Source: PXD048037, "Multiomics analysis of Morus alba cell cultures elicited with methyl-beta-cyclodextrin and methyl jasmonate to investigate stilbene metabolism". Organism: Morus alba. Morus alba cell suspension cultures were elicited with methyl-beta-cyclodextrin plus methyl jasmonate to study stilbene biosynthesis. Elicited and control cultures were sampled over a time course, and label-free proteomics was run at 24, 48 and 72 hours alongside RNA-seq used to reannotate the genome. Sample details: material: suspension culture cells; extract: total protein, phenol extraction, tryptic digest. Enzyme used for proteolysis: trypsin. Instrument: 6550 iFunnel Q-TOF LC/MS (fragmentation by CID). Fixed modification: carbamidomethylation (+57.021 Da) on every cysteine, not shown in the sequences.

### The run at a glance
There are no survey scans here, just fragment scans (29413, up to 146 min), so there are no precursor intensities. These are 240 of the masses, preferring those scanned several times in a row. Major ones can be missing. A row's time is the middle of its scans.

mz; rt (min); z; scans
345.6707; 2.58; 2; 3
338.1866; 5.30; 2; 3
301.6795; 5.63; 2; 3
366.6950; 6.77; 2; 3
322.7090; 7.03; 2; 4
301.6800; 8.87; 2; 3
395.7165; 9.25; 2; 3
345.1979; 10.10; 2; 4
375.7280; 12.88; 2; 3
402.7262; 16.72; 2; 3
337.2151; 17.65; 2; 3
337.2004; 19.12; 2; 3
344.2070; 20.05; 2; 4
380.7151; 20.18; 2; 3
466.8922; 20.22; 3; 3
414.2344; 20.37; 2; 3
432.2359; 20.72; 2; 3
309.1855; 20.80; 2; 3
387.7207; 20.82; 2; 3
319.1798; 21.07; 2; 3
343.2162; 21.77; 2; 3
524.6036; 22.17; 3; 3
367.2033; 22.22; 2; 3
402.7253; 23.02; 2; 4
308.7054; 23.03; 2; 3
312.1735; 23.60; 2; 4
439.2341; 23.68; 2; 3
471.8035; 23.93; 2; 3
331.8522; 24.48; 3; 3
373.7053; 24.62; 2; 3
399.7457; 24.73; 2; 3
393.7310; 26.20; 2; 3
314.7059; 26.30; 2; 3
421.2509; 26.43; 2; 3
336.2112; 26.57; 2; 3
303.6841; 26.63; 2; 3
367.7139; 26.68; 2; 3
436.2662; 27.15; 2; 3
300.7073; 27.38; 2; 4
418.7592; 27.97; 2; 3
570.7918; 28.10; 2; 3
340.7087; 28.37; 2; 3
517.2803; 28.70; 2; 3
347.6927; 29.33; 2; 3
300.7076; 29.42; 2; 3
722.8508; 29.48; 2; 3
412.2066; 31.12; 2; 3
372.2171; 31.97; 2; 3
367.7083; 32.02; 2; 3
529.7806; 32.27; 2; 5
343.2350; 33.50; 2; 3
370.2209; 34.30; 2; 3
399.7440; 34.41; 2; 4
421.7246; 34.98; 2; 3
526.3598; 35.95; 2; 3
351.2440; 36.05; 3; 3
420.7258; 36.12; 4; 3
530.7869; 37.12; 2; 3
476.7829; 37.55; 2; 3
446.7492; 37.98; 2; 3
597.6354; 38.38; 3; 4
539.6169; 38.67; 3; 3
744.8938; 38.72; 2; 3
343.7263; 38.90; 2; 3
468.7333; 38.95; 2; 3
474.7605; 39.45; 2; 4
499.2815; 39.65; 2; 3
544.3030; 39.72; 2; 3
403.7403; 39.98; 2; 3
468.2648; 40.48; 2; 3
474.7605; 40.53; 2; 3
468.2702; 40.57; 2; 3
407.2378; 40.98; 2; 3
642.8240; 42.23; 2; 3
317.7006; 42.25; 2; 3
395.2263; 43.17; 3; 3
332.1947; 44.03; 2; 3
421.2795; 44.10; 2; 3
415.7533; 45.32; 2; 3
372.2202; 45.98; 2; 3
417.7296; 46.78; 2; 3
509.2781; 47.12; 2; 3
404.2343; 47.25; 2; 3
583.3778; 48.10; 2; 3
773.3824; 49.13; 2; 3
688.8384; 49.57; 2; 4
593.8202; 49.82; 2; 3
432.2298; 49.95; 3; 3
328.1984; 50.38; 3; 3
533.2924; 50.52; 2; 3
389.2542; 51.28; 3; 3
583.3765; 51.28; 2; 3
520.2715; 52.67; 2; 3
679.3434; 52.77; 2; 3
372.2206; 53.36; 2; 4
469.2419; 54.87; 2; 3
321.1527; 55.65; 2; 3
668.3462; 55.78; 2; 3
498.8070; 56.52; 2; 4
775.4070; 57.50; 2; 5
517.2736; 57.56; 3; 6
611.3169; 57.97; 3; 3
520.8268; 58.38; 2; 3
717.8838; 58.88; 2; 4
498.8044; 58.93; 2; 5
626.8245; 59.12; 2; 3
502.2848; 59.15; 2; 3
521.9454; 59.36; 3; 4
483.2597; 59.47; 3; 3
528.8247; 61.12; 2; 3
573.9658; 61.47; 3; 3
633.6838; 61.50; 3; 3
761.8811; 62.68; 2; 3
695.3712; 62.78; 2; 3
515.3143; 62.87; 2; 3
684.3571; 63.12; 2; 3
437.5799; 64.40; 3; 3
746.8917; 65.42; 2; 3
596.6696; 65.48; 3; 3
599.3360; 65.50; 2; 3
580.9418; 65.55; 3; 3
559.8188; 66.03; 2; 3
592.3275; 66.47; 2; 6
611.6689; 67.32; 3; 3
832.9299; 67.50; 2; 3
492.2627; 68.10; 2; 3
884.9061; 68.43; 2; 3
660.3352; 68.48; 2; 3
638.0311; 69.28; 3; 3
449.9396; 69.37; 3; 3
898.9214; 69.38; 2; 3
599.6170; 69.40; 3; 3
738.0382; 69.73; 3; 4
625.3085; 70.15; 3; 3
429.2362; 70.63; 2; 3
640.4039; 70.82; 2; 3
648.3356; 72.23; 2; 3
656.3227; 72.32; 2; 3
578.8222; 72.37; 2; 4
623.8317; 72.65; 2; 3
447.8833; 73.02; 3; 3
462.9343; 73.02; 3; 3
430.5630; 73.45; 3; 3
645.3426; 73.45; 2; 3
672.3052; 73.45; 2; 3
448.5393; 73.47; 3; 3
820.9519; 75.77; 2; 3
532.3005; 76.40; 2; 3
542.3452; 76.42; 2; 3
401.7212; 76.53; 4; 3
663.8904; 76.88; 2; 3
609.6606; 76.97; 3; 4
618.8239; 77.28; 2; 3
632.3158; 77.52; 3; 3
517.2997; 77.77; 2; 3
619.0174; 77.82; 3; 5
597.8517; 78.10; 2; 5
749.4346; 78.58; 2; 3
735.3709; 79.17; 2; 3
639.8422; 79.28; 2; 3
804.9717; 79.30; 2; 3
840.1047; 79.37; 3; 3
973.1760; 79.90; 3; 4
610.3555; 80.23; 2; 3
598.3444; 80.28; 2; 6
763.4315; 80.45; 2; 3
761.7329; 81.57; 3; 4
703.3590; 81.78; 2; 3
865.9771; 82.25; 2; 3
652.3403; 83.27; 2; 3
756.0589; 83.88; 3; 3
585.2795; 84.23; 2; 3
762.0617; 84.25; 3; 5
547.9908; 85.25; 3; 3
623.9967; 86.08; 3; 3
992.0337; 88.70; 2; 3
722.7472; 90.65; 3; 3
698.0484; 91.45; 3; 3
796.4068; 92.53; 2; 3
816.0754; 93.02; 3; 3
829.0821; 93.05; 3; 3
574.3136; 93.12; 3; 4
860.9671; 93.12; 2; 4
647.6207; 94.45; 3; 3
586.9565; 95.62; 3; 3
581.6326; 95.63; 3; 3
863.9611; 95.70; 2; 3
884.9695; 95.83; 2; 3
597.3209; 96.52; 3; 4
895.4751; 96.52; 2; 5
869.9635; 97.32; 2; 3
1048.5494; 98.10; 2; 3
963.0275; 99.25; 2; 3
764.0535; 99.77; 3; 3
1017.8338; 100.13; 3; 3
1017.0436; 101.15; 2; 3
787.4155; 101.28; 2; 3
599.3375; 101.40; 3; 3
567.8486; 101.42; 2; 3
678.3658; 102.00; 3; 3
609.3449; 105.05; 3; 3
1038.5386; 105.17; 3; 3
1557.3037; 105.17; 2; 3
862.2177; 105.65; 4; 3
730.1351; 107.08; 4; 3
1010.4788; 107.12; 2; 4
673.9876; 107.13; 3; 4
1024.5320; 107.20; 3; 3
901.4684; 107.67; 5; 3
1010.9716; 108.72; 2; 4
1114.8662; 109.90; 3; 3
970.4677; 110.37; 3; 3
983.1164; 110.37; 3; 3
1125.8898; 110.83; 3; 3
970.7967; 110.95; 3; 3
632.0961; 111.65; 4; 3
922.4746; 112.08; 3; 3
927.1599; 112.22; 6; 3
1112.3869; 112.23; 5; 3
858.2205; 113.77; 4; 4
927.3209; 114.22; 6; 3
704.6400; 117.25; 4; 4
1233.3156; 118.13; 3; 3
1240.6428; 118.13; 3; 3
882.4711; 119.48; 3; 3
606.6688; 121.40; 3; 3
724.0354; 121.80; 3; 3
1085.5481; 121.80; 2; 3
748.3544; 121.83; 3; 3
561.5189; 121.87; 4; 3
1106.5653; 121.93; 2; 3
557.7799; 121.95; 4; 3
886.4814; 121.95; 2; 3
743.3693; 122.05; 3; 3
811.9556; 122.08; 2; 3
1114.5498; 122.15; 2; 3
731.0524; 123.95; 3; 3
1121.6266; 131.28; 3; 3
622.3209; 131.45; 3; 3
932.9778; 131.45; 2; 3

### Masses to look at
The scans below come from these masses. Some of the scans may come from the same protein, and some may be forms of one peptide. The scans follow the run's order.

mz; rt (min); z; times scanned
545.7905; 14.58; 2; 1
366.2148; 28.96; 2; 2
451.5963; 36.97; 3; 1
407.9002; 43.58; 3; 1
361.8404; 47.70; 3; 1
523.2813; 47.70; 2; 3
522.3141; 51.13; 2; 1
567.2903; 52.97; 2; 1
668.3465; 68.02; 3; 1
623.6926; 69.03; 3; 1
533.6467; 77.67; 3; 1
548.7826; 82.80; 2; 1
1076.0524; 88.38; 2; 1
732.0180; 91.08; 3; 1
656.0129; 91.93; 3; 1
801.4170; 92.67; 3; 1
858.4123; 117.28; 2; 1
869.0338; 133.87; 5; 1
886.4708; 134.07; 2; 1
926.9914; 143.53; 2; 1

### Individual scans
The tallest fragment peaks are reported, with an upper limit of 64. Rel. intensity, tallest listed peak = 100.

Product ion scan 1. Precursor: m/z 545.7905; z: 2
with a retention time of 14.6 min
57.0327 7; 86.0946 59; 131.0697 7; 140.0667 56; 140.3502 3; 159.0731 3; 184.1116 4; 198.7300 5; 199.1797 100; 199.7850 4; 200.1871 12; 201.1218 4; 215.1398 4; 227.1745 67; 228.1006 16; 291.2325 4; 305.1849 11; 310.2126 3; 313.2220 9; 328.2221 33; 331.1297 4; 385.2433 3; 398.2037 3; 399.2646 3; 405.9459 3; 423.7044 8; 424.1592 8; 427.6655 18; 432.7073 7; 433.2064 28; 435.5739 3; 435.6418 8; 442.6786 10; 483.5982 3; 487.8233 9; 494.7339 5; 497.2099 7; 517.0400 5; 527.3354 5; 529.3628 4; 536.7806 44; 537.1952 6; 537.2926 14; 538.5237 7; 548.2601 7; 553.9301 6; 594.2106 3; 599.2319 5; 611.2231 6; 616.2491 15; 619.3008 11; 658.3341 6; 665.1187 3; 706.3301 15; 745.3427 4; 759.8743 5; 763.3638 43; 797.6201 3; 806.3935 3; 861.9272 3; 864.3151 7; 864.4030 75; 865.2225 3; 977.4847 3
Peaks accounted for:
y3 305.18
y5 548.26
y6 619.30
y7 706.33
y8 763.36
y9 864.40
y9^2 432.71
y10 977.48
b2 227.17
b3 328.22
b4 385.24
b7 658.33
y2-NH3 201.12
y8-H2O 745.34
y9-H2O^2 423.70
b3-H2O 310.21
a2 199.18
parent-H2O^2 536.78
IT internal 215.14
imm(L/I) 86.09
Leading candidate: LITGSADQSAK, probability 99%
Protein: Eukaryotic translation initiation factor 3 subunit I (L484_004610, W9SJS4, Morus notabilis)

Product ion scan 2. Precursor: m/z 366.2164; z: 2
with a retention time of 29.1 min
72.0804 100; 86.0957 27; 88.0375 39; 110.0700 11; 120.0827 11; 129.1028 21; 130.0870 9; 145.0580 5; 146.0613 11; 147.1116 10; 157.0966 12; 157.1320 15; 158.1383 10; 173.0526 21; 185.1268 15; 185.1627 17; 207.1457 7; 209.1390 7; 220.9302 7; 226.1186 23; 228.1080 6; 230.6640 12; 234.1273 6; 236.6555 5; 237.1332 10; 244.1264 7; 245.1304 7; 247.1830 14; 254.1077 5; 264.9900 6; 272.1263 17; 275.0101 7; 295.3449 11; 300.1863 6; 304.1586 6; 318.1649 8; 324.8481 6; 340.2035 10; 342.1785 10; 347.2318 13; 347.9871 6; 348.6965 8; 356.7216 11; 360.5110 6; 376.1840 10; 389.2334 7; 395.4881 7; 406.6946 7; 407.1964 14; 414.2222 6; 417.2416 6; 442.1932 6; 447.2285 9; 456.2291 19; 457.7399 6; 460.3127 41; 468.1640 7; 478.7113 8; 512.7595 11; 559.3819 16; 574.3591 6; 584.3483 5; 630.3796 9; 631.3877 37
Peaks accounted for:
y1 147.11
y3 347.23
y4 460.31
y4^2 230.66
y5 559.38
b2 173.05
b3 272.13
y1-H2O 129.10
y1-NH3 130.09
y6-NH3^2 300.19
a2 145.06
a3 244.13
imm(V) 72.08
imm(L/I) 86.10
Leading candidate: DGVLTVK, probability 70%; alternatively GDLVVTK, probability 10%
More than one peptide fits the precursor and some of the fragments.
Protein: a variant or close relative of SHSP domain-containing protein (L484_003777, W9QZZ7, Morus notabilis), if the peptide is right

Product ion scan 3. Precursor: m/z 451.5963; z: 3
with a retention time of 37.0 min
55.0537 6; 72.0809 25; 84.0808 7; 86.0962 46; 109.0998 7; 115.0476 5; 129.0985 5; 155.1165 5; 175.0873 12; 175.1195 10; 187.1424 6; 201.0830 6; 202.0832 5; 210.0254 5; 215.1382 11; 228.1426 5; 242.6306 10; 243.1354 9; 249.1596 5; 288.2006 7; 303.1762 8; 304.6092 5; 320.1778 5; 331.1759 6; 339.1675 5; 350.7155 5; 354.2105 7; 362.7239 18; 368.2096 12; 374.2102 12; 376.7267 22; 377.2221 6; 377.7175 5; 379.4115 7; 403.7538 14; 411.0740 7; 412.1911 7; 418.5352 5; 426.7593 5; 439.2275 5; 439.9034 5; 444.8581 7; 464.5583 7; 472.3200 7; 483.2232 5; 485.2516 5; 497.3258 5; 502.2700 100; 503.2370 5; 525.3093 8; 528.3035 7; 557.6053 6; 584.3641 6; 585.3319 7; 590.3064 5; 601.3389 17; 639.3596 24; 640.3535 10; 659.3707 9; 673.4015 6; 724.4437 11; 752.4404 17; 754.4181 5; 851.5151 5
Peaks accounted for:
y1 175.12
y2 303.18
y3 374.21
y4 502.27
y5 601.34
b5 525.31
b6 639.36
b6^2 320.18
b7 752.44
b7^2 376.73
b8 851.52
y4-NH3 485.25
b7-NH3^2 368.21
a7 724.44
imm(V) 72.08
imm(L/I) 86.10
Leading candidate: SRLPANLVQAQR, probability 99%
Protein: 6-phosphogluconate dehydrogenase, decarboxylating (L484_012090, W9S0V2, Morus notabilis)

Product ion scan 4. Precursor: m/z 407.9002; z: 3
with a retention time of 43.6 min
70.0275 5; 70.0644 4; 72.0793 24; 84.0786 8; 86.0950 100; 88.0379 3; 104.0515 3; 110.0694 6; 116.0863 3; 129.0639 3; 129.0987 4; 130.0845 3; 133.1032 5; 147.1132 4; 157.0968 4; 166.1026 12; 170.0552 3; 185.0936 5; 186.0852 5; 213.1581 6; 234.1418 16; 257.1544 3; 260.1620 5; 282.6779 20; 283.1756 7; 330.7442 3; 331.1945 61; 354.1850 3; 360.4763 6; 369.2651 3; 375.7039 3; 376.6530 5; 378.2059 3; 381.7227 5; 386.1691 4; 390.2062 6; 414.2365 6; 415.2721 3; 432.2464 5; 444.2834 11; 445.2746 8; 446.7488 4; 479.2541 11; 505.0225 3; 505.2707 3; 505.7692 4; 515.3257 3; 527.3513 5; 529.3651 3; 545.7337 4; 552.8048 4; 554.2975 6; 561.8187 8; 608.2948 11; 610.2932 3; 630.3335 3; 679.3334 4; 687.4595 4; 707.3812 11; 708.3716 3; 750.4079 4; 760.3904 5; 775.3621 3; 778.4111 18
Peaks accounted for:
y1 147.11
y2 234.14
y3 331.19
y3^2 166.10
y4 444.28
y5 515.33
y6 630.33
y9^2 505.27
y10^2 561.82
b2 213.16
b4 479.25
b6 707.38
b6^2 354.19
b7 778.41
y1-NH3 130.08
y3-H2O^2 157.10
y10-H2O^2 552.80
b7-H2O 760.39
PS internal 185.09
imm(P) 70.06
imm(V) 72.08
imm(L/I) 86.10
imm(D) 88.04
imm(H) 110.07
Leading candidate: VLHELDALPSK, probability 99%
Protein: Glutamate decarboxylase (L484_007798, W9REF8, Morus notabilis)

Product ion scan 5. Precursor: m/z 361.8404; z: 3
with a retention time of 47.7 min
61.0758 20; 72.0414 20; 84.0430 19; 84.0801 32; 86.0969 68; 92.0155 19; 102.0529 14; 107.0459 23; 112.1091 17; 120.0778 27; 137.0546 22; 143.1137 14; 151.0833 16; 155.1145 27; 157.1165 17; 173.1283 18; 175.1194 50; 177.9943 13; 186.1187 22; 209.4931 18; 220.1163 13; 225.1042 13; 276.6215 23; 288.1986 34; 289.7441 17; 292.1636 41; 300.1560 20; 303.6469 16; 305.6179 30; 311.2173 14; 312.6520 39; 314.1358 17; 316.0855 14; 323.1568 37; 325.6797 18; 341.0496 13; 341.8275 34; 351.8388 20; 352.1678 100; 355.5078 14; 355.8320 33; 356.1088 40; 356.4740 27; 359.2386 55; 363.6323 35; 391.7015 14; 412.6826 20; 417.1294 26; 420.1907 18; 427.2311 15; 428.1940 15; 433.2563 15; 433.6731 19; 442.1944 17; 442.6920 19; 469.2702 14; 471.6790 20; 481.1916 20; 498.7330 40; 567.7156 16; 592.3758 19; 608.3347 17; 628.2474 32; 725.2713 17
Peaks accounted for:
y1 175.12
y2 288.20
y3 359.24
y7^2 442.19
y8^2 498.73
b4 481.19
b6 725.27
a2 173.13
parent-H2O^3 355.83
DAI internal 300.16
imm(E-H2O) 84.04
imm(L/I) 86.10
Leading candidate: SLLEEDAIR with a calcium ion in place of two protons (+37.947 Da); the site is not settled, probability 90%
Protein: Catalase (A0A6G8IRL7, Morus alba)

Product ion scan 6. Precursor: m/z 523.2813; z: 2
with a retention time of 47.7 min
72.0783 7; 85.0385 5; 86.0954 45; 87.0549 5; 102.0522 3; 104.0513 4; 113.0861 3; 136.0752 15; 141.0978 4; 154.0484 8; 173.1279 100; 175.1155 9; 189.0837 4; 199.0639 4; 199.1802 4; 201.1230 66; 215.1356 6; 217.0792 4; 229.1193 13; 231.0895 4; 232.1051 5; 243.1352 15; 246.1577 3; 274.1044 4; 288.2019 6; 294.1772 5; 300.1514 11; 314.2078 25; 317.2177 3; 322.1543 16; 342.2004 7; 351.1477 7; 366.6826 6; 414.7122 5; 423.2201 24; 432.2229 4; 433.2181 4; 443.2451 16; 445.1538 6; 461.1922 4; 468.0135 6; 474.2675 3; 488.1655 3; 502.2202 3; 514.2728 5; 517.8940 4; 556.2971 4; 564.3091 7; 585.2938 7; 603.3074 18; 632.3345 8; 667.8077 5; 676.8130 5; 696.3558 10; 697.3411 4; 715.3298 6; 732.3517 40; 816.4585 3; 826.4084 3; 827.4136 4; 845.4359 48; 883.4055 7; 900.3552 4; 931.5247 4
Compared with scan 5, this peptide measures about 37.95 Da lighter. Shared peaks include scan 5's y1 and y2. Moved by the same mass, divided by the ion's charge: that scan's b4 to 443.25, y7^2 to 423.22.
Peaks accounted for:
y1 175.12
y2 288.20
y4 474.27
y5 603.31
y6 732.35
y6^2 366.68
y7 845.44
y7^2 423.22
b2 201.12
b3 314.21
b4 443.25
y5-H2O 585.29
y6-NH3 715.33
y7-H2O 827.41
y7-NH3^2 414.71
a2 173.13
parent-H2O^2 514.27
LE internal 243.14
EEDA internal 445.15
imm(L/I) 86.10
Leading candidate: SLLEEDAIR, probability 95%
Protein: Catalase (A0A6G8IRL7, Morus alba)

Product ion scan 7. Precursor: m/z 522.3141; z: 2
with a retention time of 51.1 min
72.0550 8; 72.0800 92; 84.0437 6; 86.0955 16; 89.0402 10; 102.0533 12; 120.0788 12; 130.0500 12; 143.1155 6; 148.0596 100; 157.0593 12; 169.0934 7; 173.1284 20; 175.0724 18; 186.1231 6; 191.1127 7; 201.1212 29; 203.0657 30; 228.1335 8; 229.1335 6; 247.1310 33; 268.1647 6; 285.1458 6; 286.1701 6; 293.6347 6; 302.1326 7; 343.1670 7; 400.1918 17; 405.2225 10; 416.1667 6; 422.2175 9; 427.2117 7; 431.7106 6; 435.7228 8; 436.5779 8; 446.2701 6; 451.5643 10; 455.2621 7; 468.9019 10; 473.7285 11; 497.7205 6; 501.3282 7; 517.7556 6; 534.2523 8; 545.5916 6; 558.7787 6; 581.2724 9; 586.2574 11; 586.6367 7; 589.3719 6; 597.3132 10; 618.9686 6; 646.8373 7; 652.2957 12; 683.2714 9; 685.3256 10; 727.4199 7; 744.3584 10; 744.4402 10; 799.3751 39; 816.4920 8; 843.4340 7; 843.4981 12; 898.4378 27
Peaks accounted for:
y4 446.27
y7 744.44
y8 843.50
b2 201.12
y2-NH3 229.13
y7-NH3 727.42
a2 173.13
imm(V) 72.08
imm(L/I) 86.10
Leading candidate: TVVNAISLAR, probability 45%
Protein: beta-aspartyl-peptidase (L484_016678, W9S537, Morus notabilis), if the peptide is right
Likely co-fragmented peptide: SDVFHVNVE, charge 2, m/z 523.25; its peaks: y1 148.06, b2 203.07, y2 247.13, b3 302.13, b6 685.33, b7 799.38, y7 843.43, b8 898.44

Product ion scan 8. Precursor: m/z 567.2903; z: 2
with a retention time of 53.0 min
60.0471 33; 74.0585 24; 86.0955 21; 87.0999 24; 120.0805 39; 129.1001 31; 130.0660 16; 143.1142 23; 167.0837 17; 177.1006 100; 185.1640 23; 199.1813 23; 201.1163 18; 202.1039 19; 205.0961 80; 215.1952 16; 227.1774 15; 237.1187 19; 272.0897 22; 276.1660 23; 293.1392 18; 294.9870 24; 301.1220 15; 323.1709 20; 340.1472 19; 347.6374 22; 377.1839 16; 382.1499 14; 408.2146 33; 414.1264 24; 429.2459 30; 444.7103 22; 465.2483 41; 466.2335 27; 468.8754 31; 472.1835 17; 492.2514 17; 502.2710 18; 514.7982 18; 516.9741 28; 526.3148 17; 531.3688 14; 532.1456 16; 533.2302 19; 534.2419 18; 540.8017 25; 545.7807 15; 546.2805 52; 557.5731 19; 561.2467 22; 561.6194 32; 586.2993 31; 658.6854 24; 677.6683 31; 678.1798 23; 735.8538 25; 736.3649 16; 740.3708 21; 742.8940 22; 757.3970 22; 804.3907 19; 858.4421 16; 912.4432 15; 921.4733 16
Peaks accounted for:
y2 276.17
y4 586.30
y5 757.40
y6 858.44
y7^2 465.25
b2 205.10
b4 377.18
y5-NH3 740.37
y7-NH3 912.44
a2 177.10
imm(T) 74.06
imm(F) 120.08
Leading candidate: GFATK[+43.0058]FYTR, probability 90%
Protein: Catalase (A0A6G8IRL7, Morus alba)

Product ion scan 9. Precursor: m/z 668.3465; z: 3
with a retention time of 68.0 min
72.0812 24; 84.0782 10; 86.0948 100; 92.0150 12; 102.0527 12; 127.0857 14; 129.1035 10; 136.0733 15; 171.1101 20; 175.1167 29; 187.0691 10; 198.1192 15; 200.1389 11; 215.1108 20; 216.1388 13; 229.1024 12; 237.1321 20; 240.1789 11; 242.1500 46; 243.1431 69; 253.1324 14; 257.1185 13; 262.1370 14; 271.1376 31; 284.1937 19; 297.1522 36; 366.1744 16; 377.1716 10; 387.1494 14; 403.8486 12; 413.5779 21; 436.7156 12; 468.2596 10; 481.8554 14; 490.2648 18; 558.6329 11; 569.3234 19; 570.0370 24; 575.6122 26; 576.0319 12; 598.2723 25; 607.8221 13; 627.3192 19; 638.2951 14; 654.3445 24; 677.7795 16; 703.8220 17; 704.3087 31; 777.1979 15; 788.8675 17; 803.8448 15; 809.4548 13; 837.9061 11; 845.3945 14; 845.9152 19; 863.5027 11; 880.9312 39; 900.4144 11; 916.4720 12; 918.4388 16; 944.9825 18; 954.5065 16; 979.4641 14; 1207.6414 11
Peaks accounted for:
y1 175.12
y3 377.17
y4 490.26
y8 918.44
b2 171.11
b3 284.19
b9 954.51
y8-H2O 900.41
imm(V) 72.08
imm(L/I) 86.09
imm(E) 102.05
Leading candidate: AVILTTHSMEEADILSDR picked at isotope +2, probability 60%
Protein: ABC transporter A family member 2 (L484_006118, W9RII8, Morus notabilis), if the peptide is right

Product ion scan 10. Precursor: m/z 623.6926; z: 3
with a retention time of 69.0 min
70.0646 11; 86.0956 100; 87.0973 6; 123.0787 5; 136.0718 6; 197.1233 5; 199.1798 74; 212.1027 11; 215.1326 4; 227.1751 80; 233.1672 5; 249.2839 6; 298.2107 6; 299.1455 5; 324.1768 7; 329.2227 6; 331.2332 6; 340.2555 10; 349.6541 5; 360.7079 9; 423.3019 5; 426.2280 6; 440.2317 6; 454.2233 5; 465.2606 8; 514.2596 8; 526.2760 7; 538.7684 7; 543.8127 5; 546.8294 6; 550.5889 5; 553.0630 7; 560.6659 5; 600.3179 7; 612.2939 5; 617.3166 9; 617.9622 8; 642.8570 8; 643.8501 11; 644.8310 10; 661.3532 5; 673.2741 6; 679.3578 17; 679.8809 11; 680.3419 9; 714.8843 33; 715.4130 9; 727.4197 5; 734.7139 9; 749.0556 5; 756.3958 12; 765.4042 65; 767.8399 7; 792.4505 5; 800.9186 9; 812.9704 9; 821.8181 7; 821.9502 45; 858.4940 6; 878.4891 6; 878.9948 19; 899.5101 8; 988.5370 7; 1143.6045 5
Peaks accounted for: no assignments
Leading candidate: none found

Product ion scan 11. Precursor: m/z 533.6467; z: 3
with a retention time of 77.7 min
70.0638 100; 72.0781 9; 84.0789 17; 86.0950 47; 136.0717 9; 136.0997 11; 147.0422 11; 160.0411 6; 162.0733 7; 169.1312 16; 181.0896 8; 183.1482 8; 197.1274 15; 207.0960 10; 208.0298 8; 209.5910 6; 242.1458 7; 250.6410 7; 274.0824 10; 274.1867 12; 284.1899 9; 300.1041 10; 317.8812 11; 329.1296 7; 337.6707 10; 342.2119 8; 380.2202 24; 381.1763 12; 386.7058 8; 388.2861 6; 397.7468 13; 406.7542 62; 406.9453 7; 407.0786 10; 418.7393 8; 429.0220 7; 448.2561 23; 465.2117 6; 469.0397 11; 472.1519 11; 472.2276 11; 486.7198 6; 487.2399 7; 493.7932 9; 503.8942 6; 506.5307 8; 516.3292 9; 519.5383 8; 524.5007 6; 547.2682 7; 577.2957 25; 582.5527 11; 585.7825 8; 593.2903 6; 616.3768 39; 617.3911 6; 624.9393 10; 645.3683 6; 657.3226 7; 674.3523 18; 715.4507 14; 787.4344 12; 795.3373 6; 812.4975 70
Peaks accounted for:
y2 274.19
y5 616.38
y6 715.45
y7 812.50
y7^2 406.75
b3 448.26
b4 577.30
b5 674.35
b6 787.43
y7-H2O^2 397.75
b5-NH3 657.32
PV internal 197.13
imm(P) 70.06
imm(L/I) 86.10
Leading candidate: LYK[+43.0058]EPIPVTQLVR, probability 50%; alternatively [+43.0058]-LYKEPIPVTQLVR, probability 35%
The doubt is over which residue is modified.
Protein: Proteasome subunit alpha type (L484_009634, W9R4F2, Morus notabilis)

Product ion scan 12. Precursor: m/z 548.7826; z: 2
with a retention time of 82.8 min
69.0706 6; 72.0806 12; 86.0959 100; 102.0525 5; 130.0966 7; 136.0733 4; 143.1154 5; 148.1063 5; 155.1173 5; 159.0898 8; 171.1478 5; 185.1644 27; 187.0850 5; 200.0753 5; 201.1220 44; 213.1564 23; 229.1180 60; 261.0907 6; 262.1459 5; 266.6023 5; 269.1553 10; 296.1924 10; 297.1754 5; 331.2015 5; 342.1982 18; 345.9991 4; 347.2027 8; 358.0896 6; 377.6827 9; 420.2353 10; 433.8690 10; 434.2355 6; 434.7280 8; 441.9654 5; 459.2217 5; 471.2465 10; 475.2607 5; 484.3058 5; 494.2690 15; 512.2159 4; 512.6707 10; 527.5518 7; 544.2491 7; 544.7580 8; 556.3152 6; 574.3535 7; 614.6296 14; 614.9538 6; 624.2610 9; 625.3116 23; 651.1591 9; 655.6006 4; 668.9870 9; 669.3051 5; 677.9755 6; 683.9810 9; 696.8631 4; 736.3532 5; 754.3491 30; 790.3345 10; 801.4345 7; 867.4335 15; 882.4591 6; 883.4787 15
Peaks accounted for:
y3 347.20
y4 494.27
y5 625.31
y6 754.35
y6^2 377.68
y7 867.43
b2 229.12
b3 342.20
b4 471.25
y6-H2O 736.35
a2 201.12
EM internal 261.09
imm(L/I) 86.10
Leading candidate: DLIEMFTAR picked at isotope +1, probability 98%
Protein: Putative aminotransferase y4uB (L484_009329, W9RF04, Morus notabilis)

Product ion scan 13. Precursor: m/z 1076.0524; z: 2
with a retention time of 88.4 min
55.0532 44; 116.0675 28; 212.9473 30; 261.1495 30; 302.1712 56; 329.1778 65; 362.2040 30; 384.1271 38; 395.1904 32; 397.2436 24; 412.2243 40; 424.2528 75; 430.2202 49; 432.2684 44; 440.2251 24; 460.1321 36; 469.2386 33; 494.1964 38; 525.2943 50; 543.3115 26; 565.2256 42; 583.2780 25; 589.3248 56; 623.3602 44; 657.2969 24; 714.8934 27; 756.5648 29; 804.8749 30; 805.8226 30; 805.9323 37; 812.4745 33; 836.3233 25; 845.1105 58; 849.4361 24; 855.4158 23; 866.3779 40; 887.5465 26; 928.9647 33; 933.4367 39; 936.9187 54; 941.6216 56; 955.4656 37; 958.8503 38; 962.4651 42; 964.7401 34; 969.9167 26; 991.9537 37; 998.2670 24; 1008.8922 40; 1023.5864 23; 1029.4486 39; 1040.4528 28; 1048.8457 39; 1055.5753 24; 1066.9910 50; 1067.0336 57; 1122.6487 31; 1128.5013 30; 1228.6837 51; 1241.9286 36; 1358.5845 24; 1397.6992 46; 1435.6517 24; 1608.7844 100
Peaks accounted for:
y8 866.38
y9 1029.45
y10 1128.50
y13 1397.70
y15 1608.78
y16^2 855.42
y18^2 955.47
b3 329.18
b5 543.31
b10 1023.59
b11 1122.65
b4-H2O 424.25
b5-H2O 525.29
parent-H2O^2 1067.03
SLT internal 302.17
VVY internal 362.20
Leading candidate: IQSLTPNIGVVYSGMGPDFR, probability 90%
Protein: Proteasome subunit alpha type (L484_009634, W9R4F2, Morus notabilis)

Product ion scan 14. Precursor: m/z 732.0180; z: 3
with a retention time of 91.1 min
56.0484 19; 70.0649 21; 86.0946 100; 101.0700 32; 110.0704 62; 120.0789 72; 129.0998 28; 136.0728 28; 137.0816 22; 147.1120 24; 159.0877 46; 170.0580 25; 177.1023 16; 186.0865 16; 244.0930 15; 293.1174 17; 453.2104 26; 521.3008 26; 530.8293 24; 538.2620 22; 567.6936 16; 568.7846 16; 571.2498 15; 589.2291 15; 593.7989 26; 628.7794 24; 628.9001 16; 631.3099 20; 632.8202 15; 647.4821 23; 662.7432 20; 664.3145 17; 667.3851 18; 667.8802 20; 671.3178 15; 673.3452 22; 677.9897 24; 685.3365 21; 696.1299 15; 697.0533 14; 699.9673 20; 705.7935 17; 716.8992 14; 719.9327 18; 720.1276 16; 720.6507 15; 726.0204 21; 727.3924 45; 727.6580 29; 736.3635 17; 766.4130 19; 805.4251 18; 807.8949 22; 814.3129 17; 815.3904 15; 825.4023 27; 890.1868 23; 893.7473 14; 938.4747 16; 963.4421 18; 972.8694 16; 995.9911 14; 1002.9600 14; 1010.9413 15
Peaks accounted for: no assignments
Leading candidate: unknown

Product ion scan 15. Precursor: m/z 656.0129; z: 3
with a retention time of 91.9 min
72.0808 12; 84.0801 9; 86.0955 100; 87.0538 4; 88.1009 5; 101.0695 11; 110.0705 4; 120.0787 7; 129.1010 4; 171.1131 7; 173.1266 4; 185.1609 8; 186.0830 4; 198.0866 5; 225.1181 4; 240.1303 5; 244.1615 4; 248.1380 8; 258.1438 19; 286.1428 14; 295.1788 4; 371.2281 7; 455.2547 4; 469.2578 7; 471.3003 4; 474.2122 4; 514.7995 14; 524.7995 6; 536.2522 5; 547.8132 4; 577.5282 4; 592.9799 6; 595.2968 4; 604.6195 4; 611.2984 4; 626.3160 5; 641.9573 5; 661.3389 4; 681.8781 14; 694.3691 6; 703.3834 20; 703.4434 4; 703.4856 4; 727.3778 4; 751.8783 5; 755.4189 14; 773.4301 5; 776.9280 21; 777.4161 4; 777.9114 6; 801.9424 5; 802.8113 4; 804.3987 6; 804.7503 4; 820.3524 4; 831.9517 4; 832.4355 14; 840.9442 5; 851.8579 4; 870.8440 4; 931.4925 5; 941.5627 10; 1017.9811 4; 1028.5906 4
Peaks accounted for:
y2 244.16
y4 455.25
y6 773.43
y9^2 547.81
y12^2 703.38
y13^2 776.93
y14^2 840.94
b3 286.14
y1-H2O 129.10
y12-H2O^2 694.37
y14-H2O^2 831.95
y14-NH3^2 832.44
a3 258.14
GI internal 171.11
IHAF internal 469.26
imm(V) 72.08
imm(K-NH3) 84.08
imm(L/I) 86.10
imm(N) 87.05
imm(Q) 101.07
imm(H) 110.07
imm(F) 120.08
Leading candidate: DGIQFPDVIHAFK[+43.0058]PNPK, probability 35%
Protein: Catalase (A0A6G8IRL7, Morus alba), if the peptide is right

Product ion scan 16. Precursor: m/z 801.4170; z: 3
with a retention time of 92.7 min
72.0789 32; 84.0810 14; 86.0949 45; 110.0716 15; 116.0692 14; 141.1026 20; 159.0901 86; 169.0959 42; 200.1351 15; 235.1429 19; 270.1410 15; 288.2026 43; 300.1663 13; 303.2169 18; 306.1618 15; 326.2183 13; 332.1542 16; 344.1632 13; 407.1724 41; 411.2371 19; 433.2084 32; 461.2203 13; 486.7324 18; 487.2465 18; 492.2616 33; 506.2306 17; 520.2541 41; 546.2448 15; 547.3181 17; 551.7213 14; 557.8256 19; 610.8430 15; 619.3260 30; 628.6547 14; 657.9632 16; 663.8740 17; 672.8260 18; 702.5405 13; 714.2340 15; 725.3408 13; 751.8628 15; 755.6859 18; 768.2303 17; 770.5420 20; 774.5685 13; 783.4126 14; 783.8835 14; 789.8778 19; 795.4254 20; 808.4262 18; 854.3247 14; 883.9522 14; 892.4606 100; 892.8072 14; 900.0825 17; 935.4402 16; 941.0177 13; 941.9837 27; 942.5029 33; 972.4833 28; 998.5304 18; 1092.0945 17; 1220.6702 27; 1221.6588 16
Peaks accounted for:
y2 288.20
y11 1220.67
y11^2 610.84
y14^2 808.43
y16^2 892.46
y17^2 941.98
y18^2 998.53
b3 407.17
b4 520.25
b5 619.33
y16-NH3^2 883.95
a4 492.26
parent-H2O^3 795.43
PA-CO internal 141.10
PA internal 169.10
PAYT internal 433.21
imm(V) 72.08
imm(L/I) 86.09
imm(H) 110.07
imm(W) 159.09
Leading candidate: YGWIVPAYTMPADAQHITVLR, probability 90%
Protein: Glutamate decarboxylase (L484_007798, W9REF8, Morus notabilis)

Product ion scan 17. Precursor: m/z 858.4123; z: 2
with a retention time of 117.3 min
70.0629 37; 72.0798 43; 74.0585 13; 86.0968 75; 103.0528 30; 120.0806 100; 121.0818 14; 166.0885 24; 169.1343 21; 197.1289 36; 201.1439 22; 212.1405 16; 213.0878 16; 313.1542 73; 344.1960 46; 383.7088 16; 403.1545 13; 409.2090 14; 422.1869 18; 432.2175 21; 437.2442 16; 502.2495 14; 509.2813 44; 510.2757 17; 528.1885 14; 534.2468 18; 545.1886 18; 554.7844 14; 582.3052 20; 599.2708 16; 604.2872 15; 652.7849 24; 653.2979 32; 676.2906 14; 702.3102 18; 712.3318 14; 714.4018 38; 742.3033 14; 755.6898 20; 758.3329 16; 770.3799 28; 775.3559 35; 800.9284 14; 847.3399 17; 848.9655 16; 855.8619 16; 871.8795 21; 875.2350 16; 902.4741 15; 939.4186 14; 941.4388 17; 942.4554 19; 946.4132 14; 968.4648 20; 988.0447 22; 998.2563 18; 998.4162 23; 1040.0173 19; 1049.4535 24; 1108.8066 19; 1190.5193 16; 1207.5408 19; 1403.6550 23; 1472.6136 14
Peaks accounted for:
y1 166.09
y2 313.15
y4 509.28
y6 770.38
y8 941.44
b6 676.29
b7 775.36
b9 946.41
b11 1207.54
b13 1403.66
b5-H2O 545.19
b7-NH3 758.33
b11-NH3 1190.52
FPV internal 344.20
imm(P) 70.06
imm(V) 72.08
imm(L/I) 86.10
imm(F) 120.08
Leading candidate: EGNFDIVGNNFPVFF, probability 40%; alternatively EGNFDLVGNNFPVFF, probability 15%
Leucine and isoleucine cannot be told apart here.
Protein: Catalase (A0A6G8IRL7, Morus alba), if the peptide is right

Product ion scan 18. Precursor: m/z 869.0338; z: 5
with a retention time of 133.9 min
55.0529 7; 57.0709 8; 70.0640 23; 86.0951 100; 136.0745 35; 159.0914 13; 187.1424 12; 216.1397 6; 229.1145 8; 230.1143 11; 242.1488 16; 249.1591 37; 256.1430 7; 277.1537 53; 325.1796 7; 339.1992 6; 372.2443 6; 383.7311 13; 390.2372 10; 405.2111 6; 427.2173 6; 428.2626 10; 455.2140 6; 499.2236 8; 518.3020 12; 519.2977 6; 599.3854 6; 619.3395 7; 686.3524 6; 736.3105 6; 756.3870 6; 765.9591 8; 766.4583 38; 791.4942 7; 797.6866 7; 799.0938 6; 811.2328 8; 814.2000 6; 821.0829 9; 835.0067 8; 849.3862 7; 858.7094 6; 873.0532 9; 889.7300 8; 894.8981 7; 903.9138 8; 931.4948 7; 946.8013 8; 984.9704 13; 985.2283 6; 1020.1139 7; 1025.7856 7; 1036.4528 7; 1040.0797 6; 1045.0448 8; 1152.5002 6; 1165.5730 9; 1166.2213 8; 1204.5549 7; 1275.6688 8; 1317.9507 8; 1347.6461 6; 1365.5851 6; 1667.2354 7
Peaks accounted for:
y4 428.26
y7 766.46
y7^2 383.73
y12^2 686.35
y30^3 1165.57
y34^3 1317.95
b2 277.15
b3 390.24
b4 518.30
b5 619.34
a2 249.16
QT internal 230.11
IQ internal 242.15
PLQ internal 339.20
YIQ internal 405.21
TLDP internal 427.22
imm(P) 70.06
imm(L/I) 86.10
imm(Y) 136.07
imm(W) 159.09
Leading candidate: LYIQTLDPADEDKFDFDILDTTTIWPEDLIPLQPVGR with a potassium ion in place of a proton (+37.956 Da) (unlocalised), probability 40%
Protein: Catalase (A0A6G8IRL7, Morus alba), if the peptide is right

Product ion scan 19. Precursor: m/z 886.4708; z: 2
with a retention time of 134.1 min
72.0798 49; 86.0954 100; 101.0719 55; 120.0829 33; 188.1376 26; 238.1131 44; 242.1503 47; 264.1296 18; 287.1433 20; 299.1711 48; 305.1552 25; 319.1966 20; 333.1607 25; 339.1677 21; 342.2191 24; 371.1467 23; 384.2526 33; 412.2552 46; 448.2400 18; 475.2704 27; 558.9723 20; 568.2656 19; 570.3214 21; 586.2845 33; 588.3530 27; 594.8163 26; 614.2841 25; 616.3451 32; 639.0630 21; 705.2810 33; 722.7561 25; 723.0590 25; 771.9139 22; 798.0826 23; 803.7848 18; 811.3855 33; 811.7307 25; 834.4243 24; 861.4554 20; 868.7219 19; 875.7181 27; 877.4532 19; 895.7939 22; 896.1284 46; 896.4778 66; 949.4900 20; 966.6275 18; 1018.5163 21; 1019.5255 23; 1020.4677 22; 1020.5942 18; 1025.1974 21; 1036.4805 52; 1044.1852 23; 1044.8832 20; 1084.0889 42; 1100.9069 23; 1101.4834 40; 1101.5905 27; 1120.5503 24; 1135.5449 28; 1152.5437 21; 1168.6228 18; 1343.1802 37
Peaks accounted for: no assignments
Leading candidate: none found

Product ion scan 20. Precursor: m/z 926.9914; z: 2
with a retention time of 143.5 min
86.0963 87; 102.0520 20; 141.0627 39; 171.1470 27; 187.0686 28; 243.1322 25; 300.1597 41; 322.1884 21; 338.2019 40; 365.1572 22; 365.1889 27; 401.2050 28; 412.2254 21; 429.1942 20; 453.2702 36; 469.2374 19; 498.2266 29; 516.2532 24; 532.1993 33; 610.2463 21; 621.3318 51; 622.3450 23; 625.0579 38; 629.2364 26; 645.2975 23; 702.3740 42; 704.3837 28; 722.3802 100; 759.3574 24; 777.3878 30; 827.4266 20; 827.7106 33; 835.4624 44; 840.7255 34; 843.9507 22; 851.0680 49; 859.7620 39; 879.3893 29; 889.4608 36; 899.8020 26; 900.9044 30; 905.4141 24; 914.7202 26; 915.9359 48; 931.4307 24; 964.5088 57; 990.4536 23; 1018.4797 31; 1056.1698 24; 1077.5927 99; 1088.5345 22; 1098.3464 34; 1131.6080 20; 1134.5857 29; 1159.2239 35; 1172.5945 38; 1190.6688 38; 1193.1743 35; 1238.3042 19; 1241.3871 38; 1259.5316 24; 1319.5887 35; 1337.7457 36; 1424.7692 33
Peaks accounted for:
y2 322.19
y5 621.33
y6 722.38
y7 835.46
y8 964.51
y9 1077.59
y10 1190.67
y11 1337.75
y12 1424.77
b2 187.07
b3 300.16
b4 429.19
b8 889.46
b10 1131.61
y6-H2O 704.38
b5-H2O 498.23
b6-H2O 645.30
imm(L/I) 86.10
Leading candidate: GELESFLIEITADIFR, probability 99%
Protein: 6-phosphogluconate dehydrogenase, decarboxylating (L484_012090, W9S0V2, Morus notabilis)

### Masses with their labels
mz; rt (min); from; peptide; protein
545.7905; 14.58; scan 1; LITGSADQSAK; Eukaryotic translation initiation factor 3 subunit I (W9SJS4)
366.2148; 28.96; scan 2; DGVLTVK (uncertain); a variant or close relative of SHSP domain-containing protein (W9QZZ7), if the peptide is right
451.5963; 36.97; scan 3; SRLPANLVQAQR; 6-phosphogluconate dehydrogenase, decarboxylating (W9S0V2)
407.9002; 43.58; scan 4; VLHELDALPSK; Glutamate decarboxylase (W9REF8)
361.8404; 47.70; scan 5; SLLEEDAIR, carrying a calcium ion in place of two protons (+37.947 Da) at an undetermined site; Catalase (A0A6G8IRL7)
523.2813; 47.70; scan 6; SLLEEDAIR; Catalase (A0A6G8IRL7)
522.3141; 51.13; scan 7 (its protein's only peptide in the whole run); TVVNAISLAR (only a guess); beta-aspartyl-peptidase (W9S537), if the peptide is right (rests on one peptide)
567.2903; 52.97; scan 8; GFATK[+43.0058]FYTR; Catalase (A0A6G8IRL7)
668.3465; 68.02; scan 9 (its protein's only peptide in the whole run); AVILTTHSMEEADILSDR picked at isotope +2 (uncertain); ABC transporter A family member 2 (W9RII8), if the peptide is right (rests on one peptide)
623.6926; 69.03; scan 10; unknown; -
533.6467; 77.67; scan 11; LYK[+43.0058]EPIPVTQLVR (site uncertain); Proteasome subunit alpha type (W9R4F2)
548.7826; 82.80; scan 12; DLIEMFTAR picked at isotope +1; Putative aminotransferase y4uB (W9RF04)
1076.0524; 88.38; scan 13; IQSLTPNIGVVYSGMGPDFR; Proteasome subunit alpha type (W9R4F2)
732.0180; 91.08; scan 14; unknown; -
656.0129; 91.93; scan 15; DGIQFPDVIHAFK[+43.0058]PNPK (only a guess); Catalase (A0A6G8IRL7), if the peptide is right
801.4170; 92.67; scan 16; YGWIVPAYTMPADAQHITVLR; Glutamate decarboxylase (W9REF8)
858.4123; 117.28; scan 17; EGNFDIVGNNFPVFF (only a guess); Catalase (A0A6G8IRL7), if the peptide is right
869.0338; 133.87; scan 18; LYIQTLDPADEDKFDFDILDTTTIWPEDLIPLQPVGR plus a potassium ion in place of a proton (+37.956 Da), site not determined (only a guess); Catalase (A0A6G8IRL7), if the peptide is right
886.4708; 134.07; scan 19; unknown; -
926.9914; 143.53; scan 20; GELESFLIEITADIFR; 6-phosphogluconate dehydrogenase, decarboxylating (W9S0V2)

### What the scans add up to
- Scans 3 and 20: 2 peptides of 6-phosphogluconate dehydrogenase, decarboxylating (L484_012090, W9S0V2, Morus notabilis). These scans cover residues 231-246 and 448-459 of its 495 residues.
- Scans 4 and 16: 2 peptides of Glutamate decarboxylase (L484_007798, W9REF8, Morus notabilis). These scans cover residues 261-281 and 303-313 of its 364 residues.
- Scans 5, 6 and 8: 2 peptides of Catalase (A0A6G8IRL7, Morus alba). These scans cover residues 121-129 and 234-242 of its 492 residues. Scans 15, 17 and 18 may belong here too.
- Scans 11 and 13: 2 peptides of Proteasome subunit alpha type (L484_009634, W9R4F2, Morus notabilis). These scans cover residues 65-84 and 100-112 of its 238 residues.